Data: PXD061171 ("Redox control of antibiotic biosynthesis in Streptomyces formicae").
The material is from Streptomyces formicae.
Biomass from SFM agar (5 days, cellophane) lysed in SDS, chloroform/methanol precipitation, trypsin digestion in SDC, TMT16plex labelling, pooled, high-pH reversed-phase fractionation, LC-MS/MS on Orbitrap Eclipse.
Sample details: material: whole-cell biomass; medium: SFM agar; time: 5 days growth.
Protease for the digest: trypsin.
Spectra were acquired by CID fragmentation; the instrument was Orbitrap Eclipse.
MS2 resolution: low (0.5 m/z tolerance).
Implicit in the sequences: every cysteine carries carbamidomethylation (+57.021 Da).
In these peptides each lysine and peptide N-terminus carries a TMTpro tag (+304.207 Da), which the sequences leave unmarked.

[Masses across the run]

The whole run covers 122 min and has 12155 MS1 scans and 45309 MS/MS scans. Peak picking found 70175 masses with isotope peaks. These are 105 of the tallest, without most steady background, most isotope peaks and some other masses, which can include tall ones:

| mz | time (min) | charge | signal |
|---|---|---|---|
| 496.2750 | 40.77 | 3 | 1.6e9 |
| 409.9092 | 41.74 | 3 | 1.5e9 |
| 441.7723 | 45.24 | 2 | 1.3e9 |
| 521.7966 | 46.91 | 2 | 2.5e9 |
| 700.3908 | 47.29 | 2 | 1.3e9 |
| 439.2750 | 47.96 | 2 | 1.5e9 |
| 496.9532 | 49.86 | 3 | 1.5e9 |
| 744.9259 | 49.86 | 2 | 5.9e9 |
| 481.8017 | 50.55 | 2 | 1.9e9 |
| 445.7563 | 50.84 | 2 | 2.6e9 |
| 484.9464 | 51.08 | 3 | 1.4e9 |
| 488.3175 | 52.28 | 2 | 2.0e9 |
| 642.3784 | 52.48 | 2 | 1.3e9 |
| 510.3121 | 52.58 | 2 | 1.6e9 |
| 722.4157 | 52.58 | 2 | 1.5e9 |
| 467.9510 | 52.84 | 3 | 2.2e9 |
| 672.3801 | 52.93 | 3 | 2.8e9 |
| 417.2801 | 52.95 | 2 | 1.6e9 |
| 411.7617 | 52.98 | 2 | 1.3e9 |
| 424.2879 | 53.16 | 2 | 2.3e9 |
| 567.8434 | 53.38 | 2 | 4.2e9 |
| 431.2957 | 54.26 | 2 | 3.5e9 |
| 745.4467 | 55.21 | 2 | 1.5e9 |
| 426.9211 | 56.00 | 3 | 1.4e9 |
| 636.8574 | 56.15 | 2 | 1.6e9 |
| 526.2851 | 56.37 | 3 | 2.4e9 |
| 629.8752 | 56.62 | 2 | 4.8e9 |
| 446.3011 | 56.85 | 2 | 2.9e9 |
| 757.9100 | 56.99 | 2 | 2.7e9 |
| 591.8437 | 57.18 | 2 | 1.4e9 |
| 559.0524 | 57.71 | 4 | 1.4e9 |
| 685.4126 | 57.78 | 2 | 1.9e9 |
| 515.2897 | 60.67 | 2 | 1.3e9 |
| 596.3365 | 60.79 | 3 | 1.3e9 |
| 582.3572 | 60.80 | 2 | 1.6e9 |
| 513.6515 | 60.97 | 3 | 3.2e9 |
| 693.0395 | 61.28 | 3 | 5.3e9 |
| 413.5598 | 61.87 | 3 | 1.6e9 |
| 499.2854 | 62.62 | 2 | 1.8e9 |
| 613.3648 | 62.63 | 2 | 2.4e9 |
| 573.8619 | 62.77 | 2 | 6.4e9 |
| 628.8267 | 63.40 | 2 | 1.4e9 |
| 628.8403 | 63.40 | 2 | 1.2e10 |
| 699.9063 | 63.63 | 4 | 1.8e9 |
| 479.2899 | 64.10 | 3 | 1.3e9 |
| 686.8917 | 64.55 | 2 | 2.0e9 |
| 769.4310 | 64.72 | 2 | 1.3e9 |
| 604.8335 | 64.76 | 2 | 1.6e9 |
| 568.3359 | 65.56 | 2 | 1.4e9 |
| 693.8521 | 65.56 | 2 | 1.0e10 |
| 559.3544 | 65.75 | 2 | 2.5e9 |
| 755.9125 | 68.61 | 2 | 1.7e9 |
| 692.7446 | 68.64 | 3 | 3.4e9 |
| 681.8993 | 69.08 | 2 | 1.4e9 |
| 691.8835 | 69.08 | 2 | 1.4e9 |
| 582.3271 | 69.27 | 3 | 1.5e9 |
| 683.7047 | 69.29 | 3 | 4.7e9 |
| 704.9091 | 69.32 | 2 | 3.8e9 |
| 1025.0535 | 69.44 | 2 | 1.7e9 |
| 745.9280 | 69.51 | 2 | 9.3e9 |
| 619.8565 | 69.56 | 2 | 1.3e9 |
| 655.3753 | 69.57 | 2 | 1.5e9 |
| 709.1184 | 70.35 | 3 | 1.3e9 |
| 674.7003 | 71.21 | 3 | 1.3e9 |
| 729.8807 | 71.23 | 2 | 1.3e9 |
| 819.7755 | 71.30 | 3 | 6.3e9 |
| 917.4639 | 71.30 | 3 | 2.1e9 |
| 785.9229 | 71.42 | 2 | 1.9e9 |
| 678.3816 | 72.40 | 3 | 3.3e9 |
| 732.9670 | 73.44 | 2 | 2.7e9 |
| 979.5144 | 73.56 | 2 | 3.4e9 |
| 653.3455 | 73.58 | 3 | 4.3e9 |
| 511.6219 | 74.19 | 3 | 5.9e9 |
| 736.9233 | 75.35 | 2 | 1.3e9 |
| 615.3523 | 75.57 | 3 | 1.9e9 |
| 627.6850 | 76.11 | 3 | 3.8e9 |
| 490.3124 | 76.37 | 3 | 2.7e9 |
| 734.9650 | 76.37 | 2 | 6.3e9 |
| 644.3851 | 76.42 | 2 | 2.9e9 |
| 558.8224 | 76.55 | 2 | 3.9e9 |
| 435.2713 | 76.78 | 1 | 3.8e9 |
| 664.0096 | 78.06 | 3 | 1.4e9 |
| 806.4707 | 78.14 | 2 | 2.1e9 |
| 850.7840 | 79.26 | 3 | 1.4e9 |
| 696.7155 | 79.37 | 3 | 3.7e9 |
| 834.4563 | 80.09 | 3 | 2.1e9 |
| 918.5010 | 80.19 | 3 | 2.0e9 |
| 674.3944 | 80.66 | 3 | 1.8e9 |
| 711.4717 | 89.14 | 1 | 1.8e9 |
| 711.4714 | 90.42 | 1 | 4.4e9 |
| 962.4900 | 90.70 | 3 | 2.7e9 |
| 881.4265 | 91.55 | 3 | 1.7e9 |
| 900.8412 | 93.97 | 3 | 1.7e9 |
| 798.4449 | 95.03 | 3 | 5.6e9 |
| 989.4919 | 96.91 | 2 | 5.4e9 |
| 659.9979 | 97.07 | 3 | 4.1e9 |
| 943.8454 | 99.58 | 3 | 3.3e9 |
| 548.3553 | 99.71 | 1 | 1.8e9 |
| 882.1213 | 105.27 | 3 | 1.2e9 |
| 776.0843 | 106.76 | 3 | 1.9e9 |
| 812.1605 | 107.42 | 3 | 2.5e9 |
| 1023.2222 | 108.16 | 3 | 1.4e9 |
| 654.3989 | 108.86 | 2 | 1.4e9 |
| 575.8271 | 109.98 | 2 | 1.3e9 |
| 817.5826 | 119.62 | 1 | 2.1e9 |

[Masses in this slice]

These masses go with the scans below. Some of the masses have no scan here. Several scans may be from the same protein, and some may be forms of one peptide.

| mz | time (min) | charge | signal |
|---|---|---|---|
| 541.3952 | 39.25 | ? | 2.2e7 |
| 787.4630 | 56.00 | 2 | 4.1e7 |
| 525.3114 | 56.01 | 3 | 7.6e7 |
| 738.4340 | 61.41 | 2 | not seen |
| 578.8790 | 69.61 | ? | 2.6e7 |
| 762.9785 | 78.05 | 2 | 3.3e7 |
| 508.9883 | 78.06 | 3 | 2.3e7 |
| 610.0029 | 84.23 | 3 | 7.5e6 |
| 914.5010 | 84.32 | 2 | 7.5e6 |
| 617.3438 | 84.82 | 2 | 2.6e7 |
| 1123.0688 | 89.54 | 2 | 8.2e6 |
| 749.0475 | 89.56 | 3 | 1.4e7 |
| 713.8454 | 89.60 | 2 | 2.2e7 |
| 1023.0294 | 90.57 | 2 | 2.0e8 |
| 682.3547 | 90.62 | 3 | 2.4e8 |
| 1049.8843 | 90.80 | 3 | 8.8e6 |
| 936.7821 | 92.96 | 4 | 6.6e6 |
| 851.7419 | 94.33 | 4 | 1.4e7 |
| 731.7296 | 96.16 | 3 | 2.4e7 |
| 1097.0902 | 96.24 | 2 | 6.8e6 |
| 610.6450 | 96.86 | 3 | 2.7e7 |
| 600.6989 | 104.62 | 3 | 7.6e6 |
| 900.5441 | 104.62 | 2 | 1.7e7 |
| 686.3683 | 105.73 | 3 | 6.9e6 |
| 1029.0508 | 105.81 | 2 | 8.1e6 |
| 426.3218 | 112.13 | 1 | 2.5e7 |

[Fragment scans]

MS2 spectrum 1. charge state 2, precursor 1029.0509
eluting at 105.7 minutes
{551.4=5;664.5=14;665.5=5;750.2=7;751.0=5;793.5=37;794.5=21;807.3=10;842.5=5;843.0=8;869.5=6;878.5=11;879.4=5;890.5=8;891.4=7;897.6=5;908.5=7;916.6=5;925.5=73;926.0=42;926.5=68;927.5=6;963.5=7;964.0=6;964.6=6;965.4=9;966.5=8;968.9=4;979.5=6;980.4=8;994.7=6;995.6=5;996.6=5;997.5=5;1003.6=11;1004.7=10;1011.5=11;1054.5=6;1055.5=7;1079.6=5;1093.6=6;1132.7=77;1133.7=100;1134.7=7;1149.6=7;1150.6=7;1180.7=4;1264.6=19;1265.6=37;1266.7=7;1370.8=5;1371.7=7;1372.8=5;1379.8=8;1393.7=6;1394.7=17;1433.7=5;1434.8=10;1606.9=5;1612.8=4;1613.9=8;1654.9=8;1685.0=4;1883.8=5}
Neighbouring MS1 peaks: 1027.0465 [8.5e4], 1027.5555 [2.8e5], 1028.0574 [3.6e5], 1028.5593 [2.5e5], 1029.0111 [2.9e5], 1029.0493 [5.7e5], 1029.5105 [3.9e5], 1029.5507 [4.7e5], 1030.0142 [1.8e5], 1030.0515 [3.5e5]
Interpreted peaks:
925.5: y9
1054.5: y10
1264.6: y12
1393.7: y13
551.4: b2
664.5: b3
793.5: b4
890.5: b5
1003.6: b6
1132.7: b7
1433.7: b10
908.5: y9-17
1149.6: y11-18
1150.6: y11-17
665.5: b3 iso1
794.5: b4 iso1
Proposed sequence: FVIEPLEPGFGYTLGN (85%) or other (15%)

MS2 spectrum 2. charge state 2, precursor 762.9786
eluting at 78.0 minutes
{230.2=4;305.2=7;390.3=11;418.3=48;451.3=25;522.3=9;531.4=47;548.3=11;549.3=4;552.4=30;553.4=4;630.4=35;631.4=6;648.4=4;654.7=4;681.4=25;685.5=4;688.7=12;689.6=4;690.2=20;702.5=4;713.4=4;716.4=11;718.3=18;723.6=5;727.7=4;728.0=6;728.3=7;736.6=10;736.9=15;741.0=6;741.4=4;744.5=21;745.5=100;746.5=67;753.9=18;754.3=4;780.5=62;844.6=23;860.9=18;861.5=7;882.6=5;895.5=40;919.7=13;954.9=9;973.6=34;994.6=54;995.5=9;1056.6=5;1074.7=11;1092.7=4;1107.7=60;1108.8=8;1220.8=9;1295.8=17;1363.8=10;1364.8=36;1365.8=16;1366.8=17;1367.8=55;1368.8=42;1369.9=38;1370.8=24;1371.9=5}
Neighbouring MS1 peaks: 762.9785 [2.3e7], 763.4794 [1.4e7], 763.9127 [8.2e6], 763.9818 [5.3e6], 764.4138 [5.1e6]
Interpreted peaks:
451.3: y1
552.4: y2
681.4: y3
780.5: y4
895.5: y5
994.6: y6
1107.7: y7
418.3: b1
531.4: b2
630.4: b3
745.5: b4
844.6: b5
973.6: b6
1074.7: b7
1056.6: b7-18
390.3: a1
753.9: precursor-18^2
553.4: y2 iso1
631.4: b3 iso1
995.5: y6 iso1
1108.8: y7 iso1
Proposed sequence: LIVDVETK (99%)

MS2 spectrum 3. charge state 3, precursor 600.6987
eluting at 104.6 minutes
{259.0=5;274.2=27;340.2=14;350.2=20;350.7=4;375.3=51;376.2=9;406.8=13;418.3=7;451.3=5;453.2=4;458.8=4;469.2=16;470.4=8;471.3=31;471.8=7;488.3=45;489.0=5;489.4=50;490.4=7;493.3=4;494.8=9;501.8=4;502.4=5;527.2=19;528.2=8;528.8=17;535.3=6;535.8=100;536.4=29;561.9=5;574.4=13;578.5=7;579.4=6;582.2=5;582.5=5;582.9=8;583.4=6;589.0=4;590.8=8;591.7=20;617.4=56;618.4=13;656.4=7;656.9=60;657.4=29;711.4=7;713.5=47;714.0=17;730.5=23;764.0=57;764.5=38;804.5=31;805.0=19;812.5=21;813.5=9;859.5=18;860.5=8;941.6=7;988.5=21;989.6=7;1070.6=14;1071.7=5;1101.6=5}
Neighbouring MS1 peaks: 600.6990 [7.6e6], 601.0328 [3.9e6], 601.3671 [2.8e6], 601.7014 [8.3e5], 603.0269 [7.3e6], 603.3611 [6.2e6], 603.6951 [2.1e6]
Interpreted peaks:
274.2: y2
375.3: y3
488.3: y4
617.4: y5
730.5: y6
859.5: y7
988.5: y8
494.8: y8^2
1101.6: y9
656.4: y11^2
418.3: b1
489.4: b2
812.5: b5
406.8: b5^2
941.6: b6
1070.6: b7
535.8: b7^2
657.4: b9^2
713.5: b10^2
764.0: b11^2
590.8: y10-18^2
583.4: b8-18^2
804.5: b12-18^2
574.4: a3
471.3: b6^2 or y4-17
376.2: y3 iso1
490.4: b2 iso1
618.4: y5 iso1
860.5: y7 iso1
989.6: y8 iso1
1071.7: b7 iso1
Proposed sequence: LALPIEELELTVR (99%)

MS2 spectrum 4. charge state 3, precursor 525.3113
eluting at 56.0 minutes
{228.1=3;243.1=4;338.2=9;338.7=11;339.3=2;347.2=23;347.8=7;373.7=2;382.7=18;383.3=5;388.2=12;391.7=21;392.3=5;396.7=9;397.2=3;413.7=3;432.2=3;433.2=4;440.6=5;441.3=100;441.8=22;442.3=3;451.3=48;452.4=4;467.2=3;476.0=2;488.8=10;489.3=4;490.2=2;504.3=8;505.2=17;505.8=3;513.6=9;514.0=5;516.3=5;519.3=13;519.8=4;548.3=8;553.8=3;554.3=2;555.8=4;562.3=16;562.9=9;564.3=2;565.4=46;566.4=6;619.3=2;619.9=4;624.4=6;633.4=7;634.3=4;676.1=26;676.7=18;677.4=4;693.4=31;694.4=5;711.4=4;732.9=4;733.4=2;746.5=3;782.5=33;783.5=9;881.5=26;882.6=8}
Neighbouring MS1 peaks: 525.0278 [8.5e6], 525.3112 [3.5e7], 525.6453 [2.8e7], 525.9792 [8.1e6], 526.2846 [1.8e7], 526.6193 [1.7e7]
Interpreted peaks:
451.3: y1
565.4: y2
693.4: y3
396.7: y4^2
476.0: y6^2
624.4: b3
711.4: b4
782.5: b5
391.7: b5^2
881.5: b6
441.3: b6^2
505.2: b7^2
562.3: b8^2
548.3: y2-17
382.7: b5-18^2
347.2: y3^2 or b4-18^2
519.3: precursor-18^3
452.4: y1 iso1
566.4: y2 iso1
694.4: y3 iso1
783.5: b5 iso1
882.6: b6 iso1
Proposed sequence: GYVSAVQNK (99%)

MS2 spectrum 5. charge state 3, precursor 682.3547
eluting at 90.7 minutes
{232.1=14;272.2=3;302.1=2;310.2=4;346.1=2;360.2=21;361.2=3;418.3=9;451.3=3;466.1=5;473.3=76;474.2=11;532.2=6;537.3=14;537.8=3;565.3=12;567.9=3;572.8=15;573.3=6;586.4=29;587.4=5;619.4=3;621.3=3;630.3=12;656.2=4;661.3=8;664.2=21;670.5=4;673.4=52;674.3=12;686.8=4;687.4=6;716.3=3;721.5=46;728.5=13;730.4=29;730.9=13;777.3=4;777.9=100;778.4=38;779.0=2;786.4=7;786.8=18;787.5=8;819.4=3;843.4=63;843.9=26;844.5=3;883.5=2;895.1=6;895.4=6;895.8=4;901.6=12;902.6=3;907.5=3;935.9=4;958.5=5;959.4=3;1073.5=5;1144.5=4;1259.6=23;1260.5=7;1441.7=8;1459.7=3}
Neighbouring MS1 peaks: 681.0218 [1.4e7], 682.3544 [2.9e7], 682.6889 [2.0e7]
Interpreted peaks:
232.1: y2
360.2: y3
473.3: y4
586.4: y5
673.4: y6
786.4: y7
901.6: y8
451.3: y8^2
418.3: b1
565.3: b2
728.5: b3
958.5: b5
1073.5: b6
1144.5: b7
572.8: b7^2
1259.6: b8
630.3: b8^2
686.8: b9^2
1459.7: b10
730.4: b10^2
786.8: b11^2
843.9: b12^2
907.5: b13^2
935.9: b14^2
883.5: y8-18
621.3: b8-18^2
1441.7: b10-18
721.5: b10-18^2
777.9: b11-18^2
537.3: a2 or b6^2
361.2: y3 iso1
474.2: y4 iso1
587.4: y5 iso1
674.3: y6 iso1
902.6: y8 iso1
959.4: b5 iso1
1260.5: b8 iso1
Proposed sequence: LFYDDDADLSIIQGR (99%)

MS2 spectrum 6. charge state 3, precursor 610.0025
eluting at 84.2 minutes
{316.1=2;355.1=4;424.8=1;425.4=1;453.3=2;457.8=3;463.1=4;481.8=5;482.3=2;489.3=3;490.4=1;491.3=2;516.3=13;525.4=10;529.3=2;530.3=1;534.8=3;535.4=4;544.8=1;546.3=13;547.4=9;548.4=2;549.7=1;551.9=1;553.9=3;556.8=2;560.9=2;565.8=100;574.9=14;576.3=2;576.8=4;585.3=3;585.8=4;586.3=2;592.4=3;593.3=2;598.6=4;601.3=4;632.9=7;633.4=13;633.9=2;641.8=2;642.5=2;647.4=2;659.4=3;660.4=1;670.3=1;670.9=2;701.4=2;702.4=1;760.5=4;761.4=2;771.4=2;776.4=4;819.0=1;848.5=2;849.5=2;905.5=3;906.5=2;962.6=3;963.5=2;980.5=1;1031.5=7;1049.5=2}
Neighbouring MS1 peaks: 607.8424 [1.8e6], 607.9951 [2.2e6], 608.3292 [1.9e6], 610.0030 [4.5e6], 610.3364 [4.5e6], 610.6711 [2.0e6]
Interpreted peaks:
489.3: y4
546.3: y5
659.4: y6
760.5: y7
980.5: y9
701.4: b4
905.5: b6
534.8: b7^2
962.6: y9-18
490.4: y4 iso1
660.4: y6 iso1
702.4: b4 iso1
761.4: y7 iso1
963.5: y9-18 iso1
Proposed sequence: LEPGFGYTLGNSLR (99%)

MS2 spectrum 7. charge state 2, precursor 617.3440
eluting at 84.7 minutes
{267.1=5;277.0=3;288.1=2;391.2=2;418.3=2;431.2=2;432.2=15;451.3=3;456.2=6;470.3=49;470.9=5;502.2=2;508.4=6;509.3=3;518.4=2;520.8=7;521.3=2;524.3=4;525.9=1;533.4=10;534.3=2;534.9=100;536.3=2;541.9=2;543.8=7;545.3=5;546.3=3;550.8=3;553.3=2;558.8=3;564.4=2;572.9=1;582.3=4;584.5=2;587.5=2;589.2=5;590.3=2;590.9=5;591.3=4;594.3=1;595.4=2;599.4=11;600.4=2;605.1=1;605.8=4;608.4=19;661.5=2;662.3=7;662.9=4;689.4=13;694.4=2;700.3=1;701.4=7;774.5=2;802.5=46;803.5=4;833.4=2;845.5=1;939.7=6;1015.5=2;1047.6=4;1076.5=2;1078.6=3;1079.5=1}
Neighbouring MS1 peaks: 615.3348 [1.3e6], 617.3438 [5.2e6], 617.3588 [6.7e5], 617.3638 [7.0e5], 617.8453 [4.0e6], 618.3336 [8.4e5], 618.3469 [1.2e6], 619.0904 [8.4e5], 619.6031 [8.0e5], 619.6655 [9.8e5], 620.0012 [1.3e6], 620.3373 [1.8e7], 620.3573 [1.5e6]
Interpreted peaks:
432.2: y3
545.3: y4
701.4: y6
533.4: b2
689.4: b4
802.5: b5
939.7: b6
470.3: b6^2
534.9: b7^2
661.5: a4
608.4: precursor-18^2
534.3: b2 iso1
803.5: b5 iso1
Proposed sequence: IDGVLHEF (99%)

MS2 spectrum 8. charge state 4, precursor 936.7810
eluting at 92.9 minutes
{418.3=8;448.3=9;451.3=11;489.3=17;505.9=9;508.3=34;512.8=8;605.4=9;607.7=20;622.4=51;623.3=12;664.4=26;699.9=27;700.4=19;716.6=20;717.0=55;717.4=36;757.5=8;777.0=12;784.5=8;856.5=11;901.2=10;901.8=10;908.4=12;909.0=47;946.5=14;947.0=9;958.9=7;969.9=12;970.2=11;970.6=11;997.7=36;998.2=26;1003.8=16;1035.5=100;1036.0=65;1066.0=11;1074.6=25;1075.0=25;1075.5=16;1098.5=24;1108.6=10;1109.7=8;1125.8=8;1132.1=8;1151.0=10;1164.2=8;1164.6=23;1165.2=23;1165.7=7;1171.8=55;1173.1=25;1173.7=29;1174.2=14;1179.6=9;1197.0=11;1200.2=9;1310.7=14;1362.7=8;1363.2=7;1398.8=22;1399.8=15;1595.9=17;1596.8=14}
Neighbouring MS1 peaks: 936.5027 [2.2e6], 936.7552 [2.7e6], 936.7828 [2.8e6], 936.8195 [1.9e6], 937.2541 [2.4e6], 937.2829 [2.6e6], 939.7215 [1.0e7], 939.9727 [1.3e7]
Interpreted peaks:
451.3: y1
508.3: y2
622.4: y3
1173.1: y20^2
757.5: b5
856.5: b6
1398.8: b12
1362.7: b25^2
605.4: y3-17
717.4: y4-18
1164.2: y20-18^2
1310.7: b11-17
623.3: y3 iso1
1399.8: b12 iso1
Proposed sequence: QGPGLVTAADIAPPAGVEVHNPDLVLATLNGK isolated at M+1 (80%) or QGPGLVTAADIAPPAGVEVHNPDLVLATLN(+0.98)GK (5%)
A deamidated peptide is hard to tell from a heavier isotope of the unmodified one.

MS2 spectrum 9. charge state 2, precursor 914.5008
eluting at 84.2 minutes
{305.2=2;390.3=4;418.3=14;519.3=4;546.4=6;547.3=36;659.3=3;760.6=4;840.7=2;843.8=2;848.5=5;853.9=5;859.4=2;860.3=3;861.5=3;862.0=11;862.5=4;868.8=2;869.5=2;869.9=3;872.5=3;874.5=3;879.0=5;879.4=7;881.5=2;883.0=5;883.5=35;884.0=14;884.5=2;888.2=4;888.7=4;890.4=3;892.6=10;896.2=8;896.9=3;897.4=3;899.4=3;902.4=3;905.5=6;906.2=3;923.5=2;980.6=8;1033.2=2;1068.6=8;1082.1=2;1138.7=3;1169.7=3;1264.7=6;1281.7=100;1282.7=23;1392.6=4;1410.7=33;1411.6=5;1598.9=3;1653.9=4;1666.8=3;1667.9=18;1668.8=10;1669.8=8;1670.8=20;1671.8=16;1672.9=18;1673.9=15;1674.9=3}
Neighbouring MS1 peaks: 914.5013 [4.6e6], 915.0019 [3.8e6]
The same neutral mass as scan 6, at another charge and at about the same time. Shared peaks include that scan's y5, y6, y7 and y9.
Interpreted peaks:
546.4: y5
659.3: y6
760.6: y7
923.5: y8
980.6: y9
1281.7: y12
1410.7: y13
418.3: b1
547.3: b2
848.5: b5
1068.6: b7
1169.7: b8
1653.9: b13
1392.6: y13-18
390.3: a1
519.3: a2
1411.6: y13 iso1
Proposed sequence: LEPGFGYTLGNSLR (99%)

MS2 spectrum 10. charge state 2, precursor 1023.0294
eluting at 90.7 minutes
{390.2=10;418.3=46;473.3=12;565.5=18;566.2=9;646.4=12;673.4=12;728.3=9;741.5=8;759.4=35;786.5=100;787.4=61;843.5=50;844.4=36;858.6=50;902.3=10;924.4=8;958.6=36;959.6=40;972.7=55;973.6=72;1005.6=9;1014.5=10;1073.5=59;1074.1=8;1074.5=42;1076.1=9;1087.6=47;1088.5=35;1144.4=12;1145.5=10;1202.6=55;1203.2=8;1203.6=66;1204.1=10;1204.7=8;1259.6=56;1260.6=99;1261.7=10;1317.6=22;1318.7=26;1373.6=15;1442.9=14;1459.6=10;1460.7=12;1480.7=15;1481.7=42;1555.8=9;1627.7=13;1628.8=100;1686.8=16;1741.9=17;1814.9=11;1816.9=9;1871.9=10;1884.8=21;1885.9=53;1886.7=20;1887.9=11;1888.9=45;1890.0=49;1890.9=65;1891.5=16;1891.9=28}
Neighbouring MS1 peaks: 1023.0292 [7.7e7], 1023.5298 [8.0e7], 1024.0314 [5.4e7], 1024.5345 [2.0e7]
The same neutral mass as scan 5, in a different charge state and at about the same time. Recurring here: that scan's b5, b6, b7, b8, b10, y4, y6 and y7.
Interpreted peaks:
473.3: y4
673.4: y6
786.5: y7
972.7: y9
1087.6: y10
1202.6: y11
1317.6: y12
1480.7: y13
1627.7: y14
418.3: b1
565.5: b2
843.5: b4
958.6: b5
1073.5: b6
1144.4: b7
1259.6: b8
1459.6: b10
390.2: a1
787.4: y7 iso1
1088.5: y10 iso1
1145.5: b7 iso1
Proposed sequence: LFYDDDADLSIIQGR (99%)

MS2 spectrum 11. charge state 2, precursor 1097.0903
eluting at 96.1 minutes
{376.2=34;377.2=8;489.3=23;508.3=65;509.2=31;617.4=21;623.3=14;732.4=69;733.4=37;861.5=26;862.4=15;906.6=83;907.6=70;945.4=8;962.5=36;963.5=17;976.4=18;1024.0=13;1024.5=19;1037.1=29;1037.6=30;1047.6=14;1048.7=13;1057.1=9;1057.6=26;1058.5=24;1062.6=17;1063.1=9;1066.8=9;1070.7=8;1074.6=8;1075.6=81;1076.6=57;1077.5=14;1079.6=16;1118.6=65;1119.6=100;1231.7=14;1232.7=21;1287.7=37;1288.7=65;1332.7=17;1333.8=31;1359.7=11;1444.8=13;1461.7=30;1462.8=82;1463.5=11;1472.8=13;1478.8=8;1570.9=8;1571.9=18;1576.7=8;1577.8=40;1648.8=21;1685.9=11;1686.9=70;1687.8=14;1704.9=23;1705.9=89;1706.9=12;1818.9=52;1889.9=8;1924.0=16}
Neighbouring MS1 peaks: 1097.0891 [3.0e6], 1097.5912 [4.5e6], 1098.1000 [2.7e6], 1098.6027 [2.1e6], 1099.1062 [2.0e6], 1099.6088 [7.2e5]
Interpreted peaks:
508.3: y4
623.3: y5
906.6: y8
1118.6: y10
1231.7: y11
1332.7: y12
1461.7: y13
1576.7: y14
1704.9: y16
376.2: b1
489.3: b2
617.4: b4
732.4: b5
861.5: b6
962.5: b7
1075.6: b8
1287.7: b10
1570.9: b13
1685.9: b14
1444.8: y13-17
945.4: b7-17
1057.6: b8-18
1047.6: a8
377.2: b1 iso1
733.4: b5 iso1
862.4: b6 iso1
963.5: b7 iso1
1076.6: b8 iso1
Proposed sequence: AIGADETLPDALVDFSVR (99%)

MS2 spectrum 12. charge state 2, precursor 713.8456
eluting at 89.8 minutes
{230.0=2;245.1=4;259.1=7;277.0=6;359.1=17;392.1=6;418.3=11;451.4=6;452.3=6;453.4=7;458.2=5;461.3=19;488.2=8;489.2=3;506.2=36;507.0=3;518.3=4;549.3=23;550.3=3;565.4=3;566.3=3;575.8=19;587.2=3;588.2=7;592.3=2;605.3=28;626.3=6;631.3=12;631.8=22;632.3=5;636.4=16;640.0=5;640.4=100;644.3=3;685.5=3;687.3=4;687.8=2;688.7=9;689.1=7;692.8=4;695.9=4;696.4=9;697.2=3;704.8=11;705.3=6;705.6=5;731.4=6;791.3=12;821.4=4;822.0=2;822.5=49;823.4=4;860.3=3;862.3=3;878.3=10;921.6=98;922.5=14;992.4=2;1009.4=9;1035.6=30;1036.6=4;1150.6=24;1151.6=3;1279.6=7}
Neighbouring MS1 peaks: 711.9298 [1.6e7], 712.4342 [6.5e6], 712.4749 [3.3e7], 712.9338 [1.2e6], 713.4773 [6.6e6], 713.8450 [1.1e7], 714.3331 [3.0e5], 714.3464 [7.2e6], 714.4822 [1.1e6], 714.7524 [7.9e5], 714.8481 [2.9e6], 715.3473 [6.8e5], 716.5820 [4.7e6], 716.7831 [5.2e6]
Interpreted peaks:
277.0: y2
392.1: y3
506.2: y4
605.3: y5
791.3: y6
878.3: y7
1009.4: y8
418.3: b1
549.3: b2
636.4: b3
822.5: b4
921.6: b5
1035.6: b6
1150.6: b7
1279.6: b8
259.1: y2-18
488.2: y4-18
587.2: y5-18
588.2: y5-17
860.3: y7-18
992.4: y8-17
704.8: precursor-18^2
550.3: b2 iso1
823.4: b4 iso1
922.5: b5 iso1
1036.6: b6 iso1
1151.6: b7 iso1
Proposed sequence: LMSWVNDEE (99%)

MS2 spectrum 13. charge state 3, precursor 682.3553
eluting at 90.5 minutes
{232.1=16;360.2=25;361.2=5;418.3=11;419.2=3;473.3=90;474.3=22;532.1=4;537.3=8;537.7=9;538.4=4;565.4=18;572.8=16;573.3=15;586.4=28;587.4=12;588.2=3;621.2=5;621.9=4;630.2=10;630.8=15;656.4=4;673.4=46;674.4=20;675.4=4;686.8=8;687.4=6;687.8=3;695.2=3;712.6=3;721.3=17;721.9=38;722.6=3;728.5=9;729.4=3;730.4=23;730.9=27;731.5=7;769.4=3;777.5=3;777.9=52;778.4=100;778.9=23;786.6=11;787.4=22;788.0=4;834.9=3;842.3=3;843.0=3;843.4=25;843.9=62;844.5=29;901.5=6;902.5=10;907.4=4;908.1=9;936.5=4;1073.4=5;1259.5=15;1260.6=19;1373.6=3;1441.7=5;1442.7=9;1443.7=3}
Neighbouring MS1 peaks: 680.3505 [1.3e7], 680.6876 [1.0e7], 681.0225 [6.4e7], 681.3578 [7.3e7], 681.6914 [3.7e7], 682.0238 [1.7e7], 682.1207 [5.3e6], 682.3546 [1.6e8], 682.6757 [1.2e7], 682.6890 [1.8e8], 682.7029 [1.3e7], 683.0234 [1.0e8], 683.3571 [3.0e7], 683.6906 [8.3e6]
The same neutral mass as scan 10, at another charge and at about the same time. Recurring here: that scan's b1, b2, b6, b8, y4, y6 and y7.
Interpreted peaks:
232.1: y2
360.2: y3
473.3: y4
586.4: y5
673.4: y6
786.6: y7
901.5: y8
418.3: b1
565.4: b2
728.5: b3
1073.4: b6
572.8: b7^2
1259.5: b8
630.2: b8^2
686.8: b9^2
730.4: b10^2
787.4: b11^2
843.9: b12^2
907.4: b13^2
656.4: y6-17
621.2: b8-18^2
1441.7: b10-18
721.3: b10-18^2
777.9: b11-18^2
537.3: b6^2 or a2
361.2: y3 iso1
419.2: b1 iso1
474.3: y4 iso1
587.4: y5 iso1
674.4: y6 iso1
729.4: b3 iso1
Proposed sequence: LFYDDDADLSIIQGR (99%)

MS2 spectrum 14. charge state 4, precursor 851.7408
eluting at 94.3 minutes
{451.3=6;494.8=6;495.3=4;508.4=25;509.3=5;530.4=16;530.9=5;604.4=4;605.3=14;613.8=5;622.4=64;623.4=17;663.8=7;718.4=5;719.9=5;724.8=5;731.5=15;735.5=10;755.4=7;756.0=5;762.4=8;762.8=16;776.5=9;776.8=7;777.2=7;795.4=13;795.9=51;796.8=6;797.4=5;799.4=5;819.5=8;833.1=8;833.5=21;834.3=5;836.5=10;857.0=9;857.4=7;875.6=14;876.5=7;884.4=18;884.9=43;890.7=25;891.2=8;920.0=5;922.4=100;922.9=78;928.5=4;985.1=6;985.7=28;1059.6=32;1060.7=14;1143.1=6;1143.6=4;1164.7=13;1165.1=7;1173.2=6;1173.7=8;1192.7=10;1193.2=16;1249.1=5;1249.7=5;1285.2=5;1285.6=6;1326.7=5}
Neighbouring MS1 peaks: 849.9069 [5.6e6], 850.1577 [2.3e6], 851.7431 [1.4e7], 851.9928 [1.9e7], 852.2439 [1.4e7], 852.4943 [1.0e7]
Interpreted peaks:
451.3: y1
508.4: y2
622.4: y3
735.5: y4
836.5: y5
1173.2: y20^2
875.6: b6
1059.6: b8
530.4: b8^2
1143.1: b20^2
1192.7: b21^2
1249.1: b22^2
604.4: y3-18
605.3: y3-17
819.5: y5-17
509.3: y2 iso1
623.4: y3 iso1
876.5: b6 iso1
1060.7: b8 iso1
Proposed sequence: LVTAADIAPPAGVEVHNPDLVLATLNGK (90%)

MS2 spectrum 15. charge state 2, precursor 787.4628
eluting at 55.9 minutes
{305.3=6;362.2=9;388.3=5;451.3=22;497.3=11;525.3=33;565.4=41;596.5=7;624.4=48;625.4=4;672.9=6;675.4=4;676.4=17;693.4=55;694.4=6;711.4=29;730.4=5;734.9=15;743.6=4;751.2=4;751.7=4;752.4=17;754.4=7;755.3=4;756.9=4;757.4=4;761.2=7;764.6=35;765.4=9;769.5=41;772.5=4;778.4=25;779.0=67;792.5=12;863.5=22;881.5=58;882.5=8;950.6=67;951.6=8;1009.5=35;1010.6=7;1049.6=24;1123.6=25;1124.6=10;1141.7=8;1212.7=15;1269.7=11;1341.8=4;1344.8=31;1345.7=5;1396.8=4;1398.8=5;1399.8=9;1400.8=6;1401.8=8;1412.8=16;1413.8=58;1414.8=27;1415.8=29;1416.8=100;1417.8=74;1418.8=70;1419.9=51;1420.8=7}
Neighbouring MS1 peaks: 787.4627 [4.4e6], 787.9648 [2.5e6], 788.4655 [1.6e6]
Same neutral mass as scan 4, in a different charge state and at about the same time. Shared peaks include that scan's b3, b4, b6, y1, y2 and y3.
Interpreted peaks:
451.3: y1
565.4: y2
693.4: y3
792.5: y4
863.5: y5
950.6: y6
1049.6: y7
1212.7: y8
362.2: b1
525.3: b2
624.4: b3
711.4: b4
881.5: b6
1009.5: b7
1123.6: b8
675.4: y3-18
676.4: y3-17
497.3: a2
596.5: a3
754.4: a5
778.4: precursor-18^2
625.4: b3 iso1
694.4: y3 iso1
882.5: b6 iso1
951.6: y6 iso1
1010.6: b7 iso1
1124.6: b8 iso1
Proposed sequence: GYVSAVQNK (99%)

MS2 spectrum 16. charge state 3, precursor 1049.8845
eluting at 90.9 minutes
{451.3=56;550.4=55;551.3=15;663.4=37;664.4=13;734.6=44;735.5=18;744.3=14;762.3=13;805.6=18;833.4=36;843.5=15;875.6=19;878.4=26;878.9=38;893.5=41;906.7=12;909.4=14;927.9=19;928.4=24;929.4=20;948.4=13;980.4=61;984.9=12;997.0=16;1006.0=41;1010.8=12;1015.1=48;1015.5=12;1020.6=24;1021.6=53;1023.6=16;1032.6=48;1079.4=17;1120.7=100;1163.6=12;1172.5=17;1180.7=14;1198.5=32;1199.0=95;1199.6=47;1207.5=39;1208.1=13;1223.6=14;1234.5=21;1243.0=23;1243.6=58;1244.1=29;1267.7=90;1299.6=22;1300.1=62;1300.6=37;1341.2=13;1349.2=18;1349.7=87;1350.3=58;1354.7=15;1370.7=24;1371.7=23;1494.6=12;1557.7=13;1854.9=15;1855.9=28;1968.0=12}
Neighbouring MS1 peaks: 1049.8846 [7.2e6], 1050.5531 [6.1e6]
Interpreted peaks:
451.3: y1
550.4: y2
663.4: y3
734.6: y4
805.6: y5
906.7: y6
1020.6: y8
1180.7: y9
1223.6: b8
1370.7: b9
878.9: b13^2
1854.9: b14
928.4: b14^2
1968.0: b15
984.9: b15^2
1172.5: b19^2
1207.5: b20^2
1243.6: b21^2
1299.6: b22^2
1349.2: b23^2
1198.5: b20-18^2
551.3: y2 iso1
735.5: y4 iso1
Proposed sequence: TEETETDLFGEQAVLCGGTAALVK (99%)

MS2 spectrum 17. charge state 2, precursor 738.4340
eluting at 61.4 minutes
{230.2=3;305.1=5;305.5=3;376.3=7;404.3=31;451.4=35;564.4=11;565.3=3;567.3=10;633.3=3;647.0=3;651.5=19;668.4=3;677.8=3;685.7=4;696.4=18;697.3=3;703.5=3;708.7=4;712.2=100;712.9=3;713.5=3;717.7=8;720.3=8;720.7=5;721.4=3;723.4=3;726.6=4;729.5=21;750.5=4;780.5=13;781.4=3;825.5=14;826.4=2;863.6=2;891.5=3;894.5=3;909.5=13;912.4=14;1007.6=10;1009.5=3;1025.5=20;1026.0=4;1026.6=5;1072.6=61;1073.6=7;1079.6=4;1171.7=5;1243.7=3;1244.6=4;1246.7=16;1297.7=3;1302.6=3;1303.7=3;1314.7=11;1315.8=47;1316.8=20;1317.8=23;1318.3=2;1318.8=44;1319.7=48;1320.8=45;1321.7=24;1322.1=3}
Interpreted peaks:
451.4: y1
564.4: y2
651.5: y3
780.5: y4
909.5: y5
1072.6: y6
404.3: b1
567.3: b2
696.4: b3
825.5: b4
912.4: b5
1025.5: b6
891.5: y5-18
894.5: b5-18
1007.6: b6-18
376.3: a1
668.4: a3
729.5: precursor-18^2
565.3: y2 iso1
697.3: b3 iso1
781.4: y4 iso1
826.4: b4 iso1
1073.6: y6 iso1
Proposed sequence: VYEESIK (99%)

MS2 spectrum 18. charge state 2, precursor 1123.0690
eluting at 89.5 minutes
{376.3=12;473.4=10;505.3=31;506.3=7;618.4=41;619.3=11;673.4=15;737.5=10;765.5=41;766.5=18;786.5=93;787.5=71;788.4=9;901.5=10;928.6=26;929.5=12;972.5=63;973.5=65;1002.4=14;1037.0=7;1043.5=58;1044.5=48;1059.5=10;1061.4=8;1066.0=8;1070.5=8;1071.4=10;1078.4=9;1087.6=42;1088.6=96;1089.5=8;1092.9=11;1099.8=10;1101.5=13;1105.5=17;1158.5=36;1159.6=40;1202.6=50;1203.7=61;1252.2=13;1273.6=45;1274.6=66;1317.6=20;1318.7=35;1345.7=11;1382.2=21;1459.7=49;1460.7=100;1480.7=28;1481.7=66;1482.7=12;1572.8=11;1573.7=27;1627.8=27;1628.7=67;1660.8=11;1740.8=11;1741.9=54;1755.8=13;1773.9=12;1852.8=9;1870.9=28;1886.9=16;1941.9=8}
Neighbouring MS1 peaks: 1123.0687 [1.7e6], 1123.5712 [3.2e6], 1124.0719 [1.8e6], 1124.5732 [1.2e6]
Against scan 10, the neutral mass is about 200.08 Da heavier. The peaks in common include scan 10's y6, y7, y9, y10, y11, y12, y13 and y14. Moved by the same mass: scan 10's b1 to 618.4 (b3 here), b2 to 765.5 (b4 here), b4 to 1043.5 (b6 here), b5 to 1158.5 (b7 here), b6 to 1273.6 (b8 here).
Interpreted peaks:
473.4: y4
673.4: y6
786.5: y7
901.5: y8
972.5: y9
1087.6: y10
1202.6: y11
1317.6: y12
1480.7: y13
1627.8: y14
1740.8: y15
376.3: b1
505.3: b2
618.4: b3
765.5: b4
928.6: b5
1043.5: b6
1158.5: b7
1273.6: b8
1459.7: b10
1572.8: b11
1070.5: y10-17
1852.8: y16-17
737.5: a4
506.3: b2 iso1
619.3: b3 iso1
766.5: b4 iso1
929.5: b5 iso1
1044.5: b6 iso1
Proposed sequence: AELFYDDDADLSIIQGR (99%)

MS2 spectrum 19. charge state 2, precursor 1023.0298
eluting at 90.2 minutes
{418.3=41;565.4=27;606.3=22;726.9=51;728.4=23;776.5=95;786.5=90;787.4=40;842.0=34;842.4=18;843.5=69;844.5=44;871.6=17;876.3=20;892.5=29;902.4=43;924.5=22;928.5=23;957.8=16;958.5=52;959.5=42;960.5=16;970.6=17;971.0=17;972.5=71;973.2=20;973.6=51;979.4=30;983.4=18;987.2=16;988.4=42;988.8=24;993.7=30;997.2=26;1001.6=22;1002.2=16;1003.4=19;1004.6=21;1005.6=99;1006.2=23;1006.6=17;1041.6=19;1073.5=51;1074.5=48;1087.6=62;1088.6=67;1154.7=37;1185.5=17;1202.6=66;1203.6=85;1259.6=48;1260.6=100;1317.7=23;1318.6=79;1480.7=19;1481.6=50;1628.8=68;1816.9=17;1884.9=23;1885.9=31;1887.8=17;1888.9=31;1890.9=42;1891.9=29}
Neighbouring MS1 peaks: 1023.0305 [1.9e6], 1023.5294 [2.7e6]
The same precursor as scan 10. The peaks in common include that scan's b6, b8, y7, y9, y10, y11, y12 and y13.
Interpreted peaks:
786.5: y7
972.5: y9
1087.6: y10
1202.6: y11
1317.7: y12
1480.7: y13
418.3: b1
565.4: b2
728.4: b3
843.5: b4
958.5: b5
1073.5: b6
1259.6: b8
1185.5: y11-17
787.4: y7 iso1
844.5: b4 iso1
Proposed sequence: LFYDDDADLSIIQGR (99%)

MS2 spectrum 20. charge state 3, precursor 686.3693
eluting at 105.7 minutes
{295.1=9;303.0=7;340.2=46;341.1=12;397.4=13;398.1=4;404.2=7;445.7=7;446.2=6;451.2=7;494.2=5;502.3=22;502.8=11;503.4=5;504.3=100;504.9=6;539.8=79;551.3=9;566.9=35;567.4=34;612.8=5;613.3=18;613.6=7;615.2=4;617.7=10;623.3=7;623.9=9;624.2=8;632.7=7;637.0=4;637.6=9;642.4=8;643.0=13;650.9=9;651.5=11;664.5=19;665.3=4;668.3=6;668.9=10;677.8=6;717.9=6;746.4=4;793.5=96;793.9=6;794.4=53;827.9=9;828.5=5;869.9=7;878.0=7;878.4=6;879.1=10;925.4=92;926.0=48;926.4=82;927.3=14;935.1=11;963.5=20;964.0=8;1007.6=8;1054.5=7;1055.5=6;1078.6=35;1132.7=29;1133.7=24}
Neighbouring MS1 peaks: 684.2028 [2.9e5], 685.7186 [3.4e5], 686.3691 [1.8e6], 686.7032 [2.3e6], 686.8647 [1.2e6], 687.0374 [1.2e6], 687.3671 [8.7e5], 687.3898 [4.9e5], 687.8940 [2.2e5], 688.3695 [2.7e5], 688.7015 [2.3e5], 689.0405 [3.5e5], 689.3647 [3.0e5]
The same neutral mass as scan 1, in a different charge state and at about the same time. Recurring here: that scan's b2, b3, b4, b7, y9 and y10.
Interpreted peaks:
303.0: y3
404.2: y4
567.4: y5
624.2: y6
925.4: y9
1054.5: y10
551.3: b2
664.5: b3
793.5: b4
397.4: b4^2
502.3: b6^2
1132.7: b7
566.9: b7^2
827.9: b12^2
878.0: b13^2
963.5: b15^2
1055.5: y10 iso1
1133.7: b7 iso1
Proposed sequence: FVIEPLEPGFGYTLGN (99%)

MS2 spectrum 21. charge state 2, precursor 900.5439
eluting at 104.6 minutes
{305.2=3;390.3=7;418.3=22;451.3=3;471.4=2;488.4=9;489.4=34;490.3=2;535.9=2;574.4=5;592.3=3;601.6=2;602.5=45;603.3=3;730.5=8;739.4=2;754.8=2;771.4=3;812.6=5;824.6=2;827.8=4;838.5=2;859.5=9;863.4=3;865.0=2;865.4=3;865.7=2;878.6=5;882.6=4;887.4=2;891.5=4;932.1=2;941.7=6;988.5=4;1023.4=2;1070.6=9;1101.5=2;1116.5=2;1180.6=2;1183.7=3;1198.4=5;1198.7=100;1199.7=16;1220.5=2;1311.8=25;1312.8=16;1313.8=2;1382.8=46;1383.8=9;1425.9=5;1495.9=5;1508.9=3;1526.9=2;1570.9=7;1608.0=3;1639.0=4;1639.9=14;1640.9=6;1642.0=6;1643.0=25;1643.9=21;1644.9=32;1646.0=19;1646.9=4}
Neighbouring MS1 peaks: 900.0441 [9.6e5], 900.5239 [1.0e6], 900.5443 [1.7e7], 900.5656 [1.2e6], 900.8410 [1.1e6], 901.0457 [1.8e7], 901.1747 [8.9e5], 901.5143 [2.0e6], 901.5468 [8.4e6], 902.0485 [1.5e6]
The same neutral mass as scan 3, in a different charge state and at about the same time. Recurring here: scan 3's b2, b5, b6, b7, y4, y6, y7 and y8.
Interpreted peaks:
488.4: y4
730.5: y6
859.5: y7
988.5: y8
1198.7: y10
1311.8: y11
1382.8: y12
418.3: b1
489.4: b2
602.5: b3
812.6: b5
941.7: b6
1070.6: b7
1183.7: b8
1425.9: b10
1526.9: b11
1508.9: b11-18
1608.0: b12-18
390.3: a1
574.4: a3
891.5: precursor-18^2
490.3: b2 iso1
603.3: b3 iso1
1199.7: y10 iso1
1383.8: y12 iso1
Proposed sequence: LALPIEELELTVR (99%)

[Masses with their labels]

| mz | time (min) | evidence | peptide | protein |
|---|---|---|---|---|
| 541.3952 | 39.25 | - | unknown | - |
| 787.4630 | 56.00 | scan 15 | GYVSAVQNK | rpoA |
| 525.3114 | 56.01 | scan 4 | GYVSAVQNK | rpoA |
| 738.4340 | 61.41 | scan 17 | VYEESIK | ilvC |
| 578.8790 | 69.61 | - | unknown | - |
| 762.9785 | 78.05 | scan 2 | LIVDVETK | rpoA |
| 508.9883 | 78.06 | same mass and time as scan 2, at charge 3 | LIVDVETK | rpoA |
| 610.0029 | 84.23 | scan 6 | LEPGFGYTLGNSLR | rpoA |
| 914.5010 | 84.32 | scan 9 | LEPGFGYTLGNSLR | rpoA |
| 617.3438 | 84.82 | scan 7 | IDGVLHEF | rpoA |
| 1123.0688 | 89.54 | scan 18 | AELFYDDDADLSIIQGR | ilvC |
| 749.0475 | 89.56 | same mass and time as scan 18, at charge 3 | AELFYDDDADLSIIQGR | ilvC |
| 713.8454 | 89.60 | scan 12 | LMSWVNDEE | ilvC |
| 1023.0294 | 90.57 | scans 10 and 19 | LFYDDDADLSIIQGR | ilvC |
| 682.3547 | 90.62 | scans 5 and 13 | LFYDDDADLSIIQGR | ilvC |
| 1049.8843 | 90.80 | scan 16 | TEETETDLFGEQAVLCGGTAALVK | ilvC |
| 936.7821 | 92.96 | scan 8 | QGPGLVTAADIAPPAGVEVHNPDLVLATLNGK isolated at M+1 (uncertain) | rpoA |
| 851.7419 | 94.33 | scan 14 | LVTAADIAPPAGVEVHNPDLVLATLNGK | rpoA |
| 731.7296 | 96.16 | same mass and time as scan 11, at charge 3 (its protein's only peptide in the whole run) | AIGADETLPDALVDFSVR | Mycothiol-dependent maleylpyruvate isomerase metal-binding domain-containing protein (A0A291QJY3) (rests on one peptide) |
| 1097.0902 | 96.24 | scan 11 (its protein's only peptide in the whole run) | AIGADETLPDALVDFSVR | Mycothiol-dependent maleylpyruvate isomerase metal-binding domain-containing protein (A0A291QJY3) (rests on one peptide) |
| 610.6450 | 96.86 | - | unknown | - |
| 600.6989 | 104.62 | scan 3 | LALPIEELELTVR | rpoA |
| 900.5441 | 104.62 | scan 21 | LALPIEELELTVR | rpoA |
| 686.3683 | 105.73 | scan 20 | FVIEPLEPGFGYTLGN | rpoA |
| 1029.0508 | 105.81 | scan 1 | FVIEPLEPGFGYTLGN | rpoA |
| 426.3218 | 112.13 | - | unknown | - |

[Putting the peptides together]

- Scans 1, 2, 3, 4, 6, 7, 8, 9, 14, 15, 20 and 21: 8 peptides of DNA-directed RNA polymerase subunit alpha (rpoA, A0A291QDG2). These scans cover residues 21-39, 56-63, 100-131, 145-153, 192-199 and 247-259 of its 340 residues.
- Scans 5, 10, 12, 13, 16, 17, 18 and 19: 5 peptides of Ketol-acid reductoisomerase (NADP(+)) (ilvC, A0A291QG73). These scans cover residues 2-18, 89-95, 185-208 and 324-332 of its 332 residues.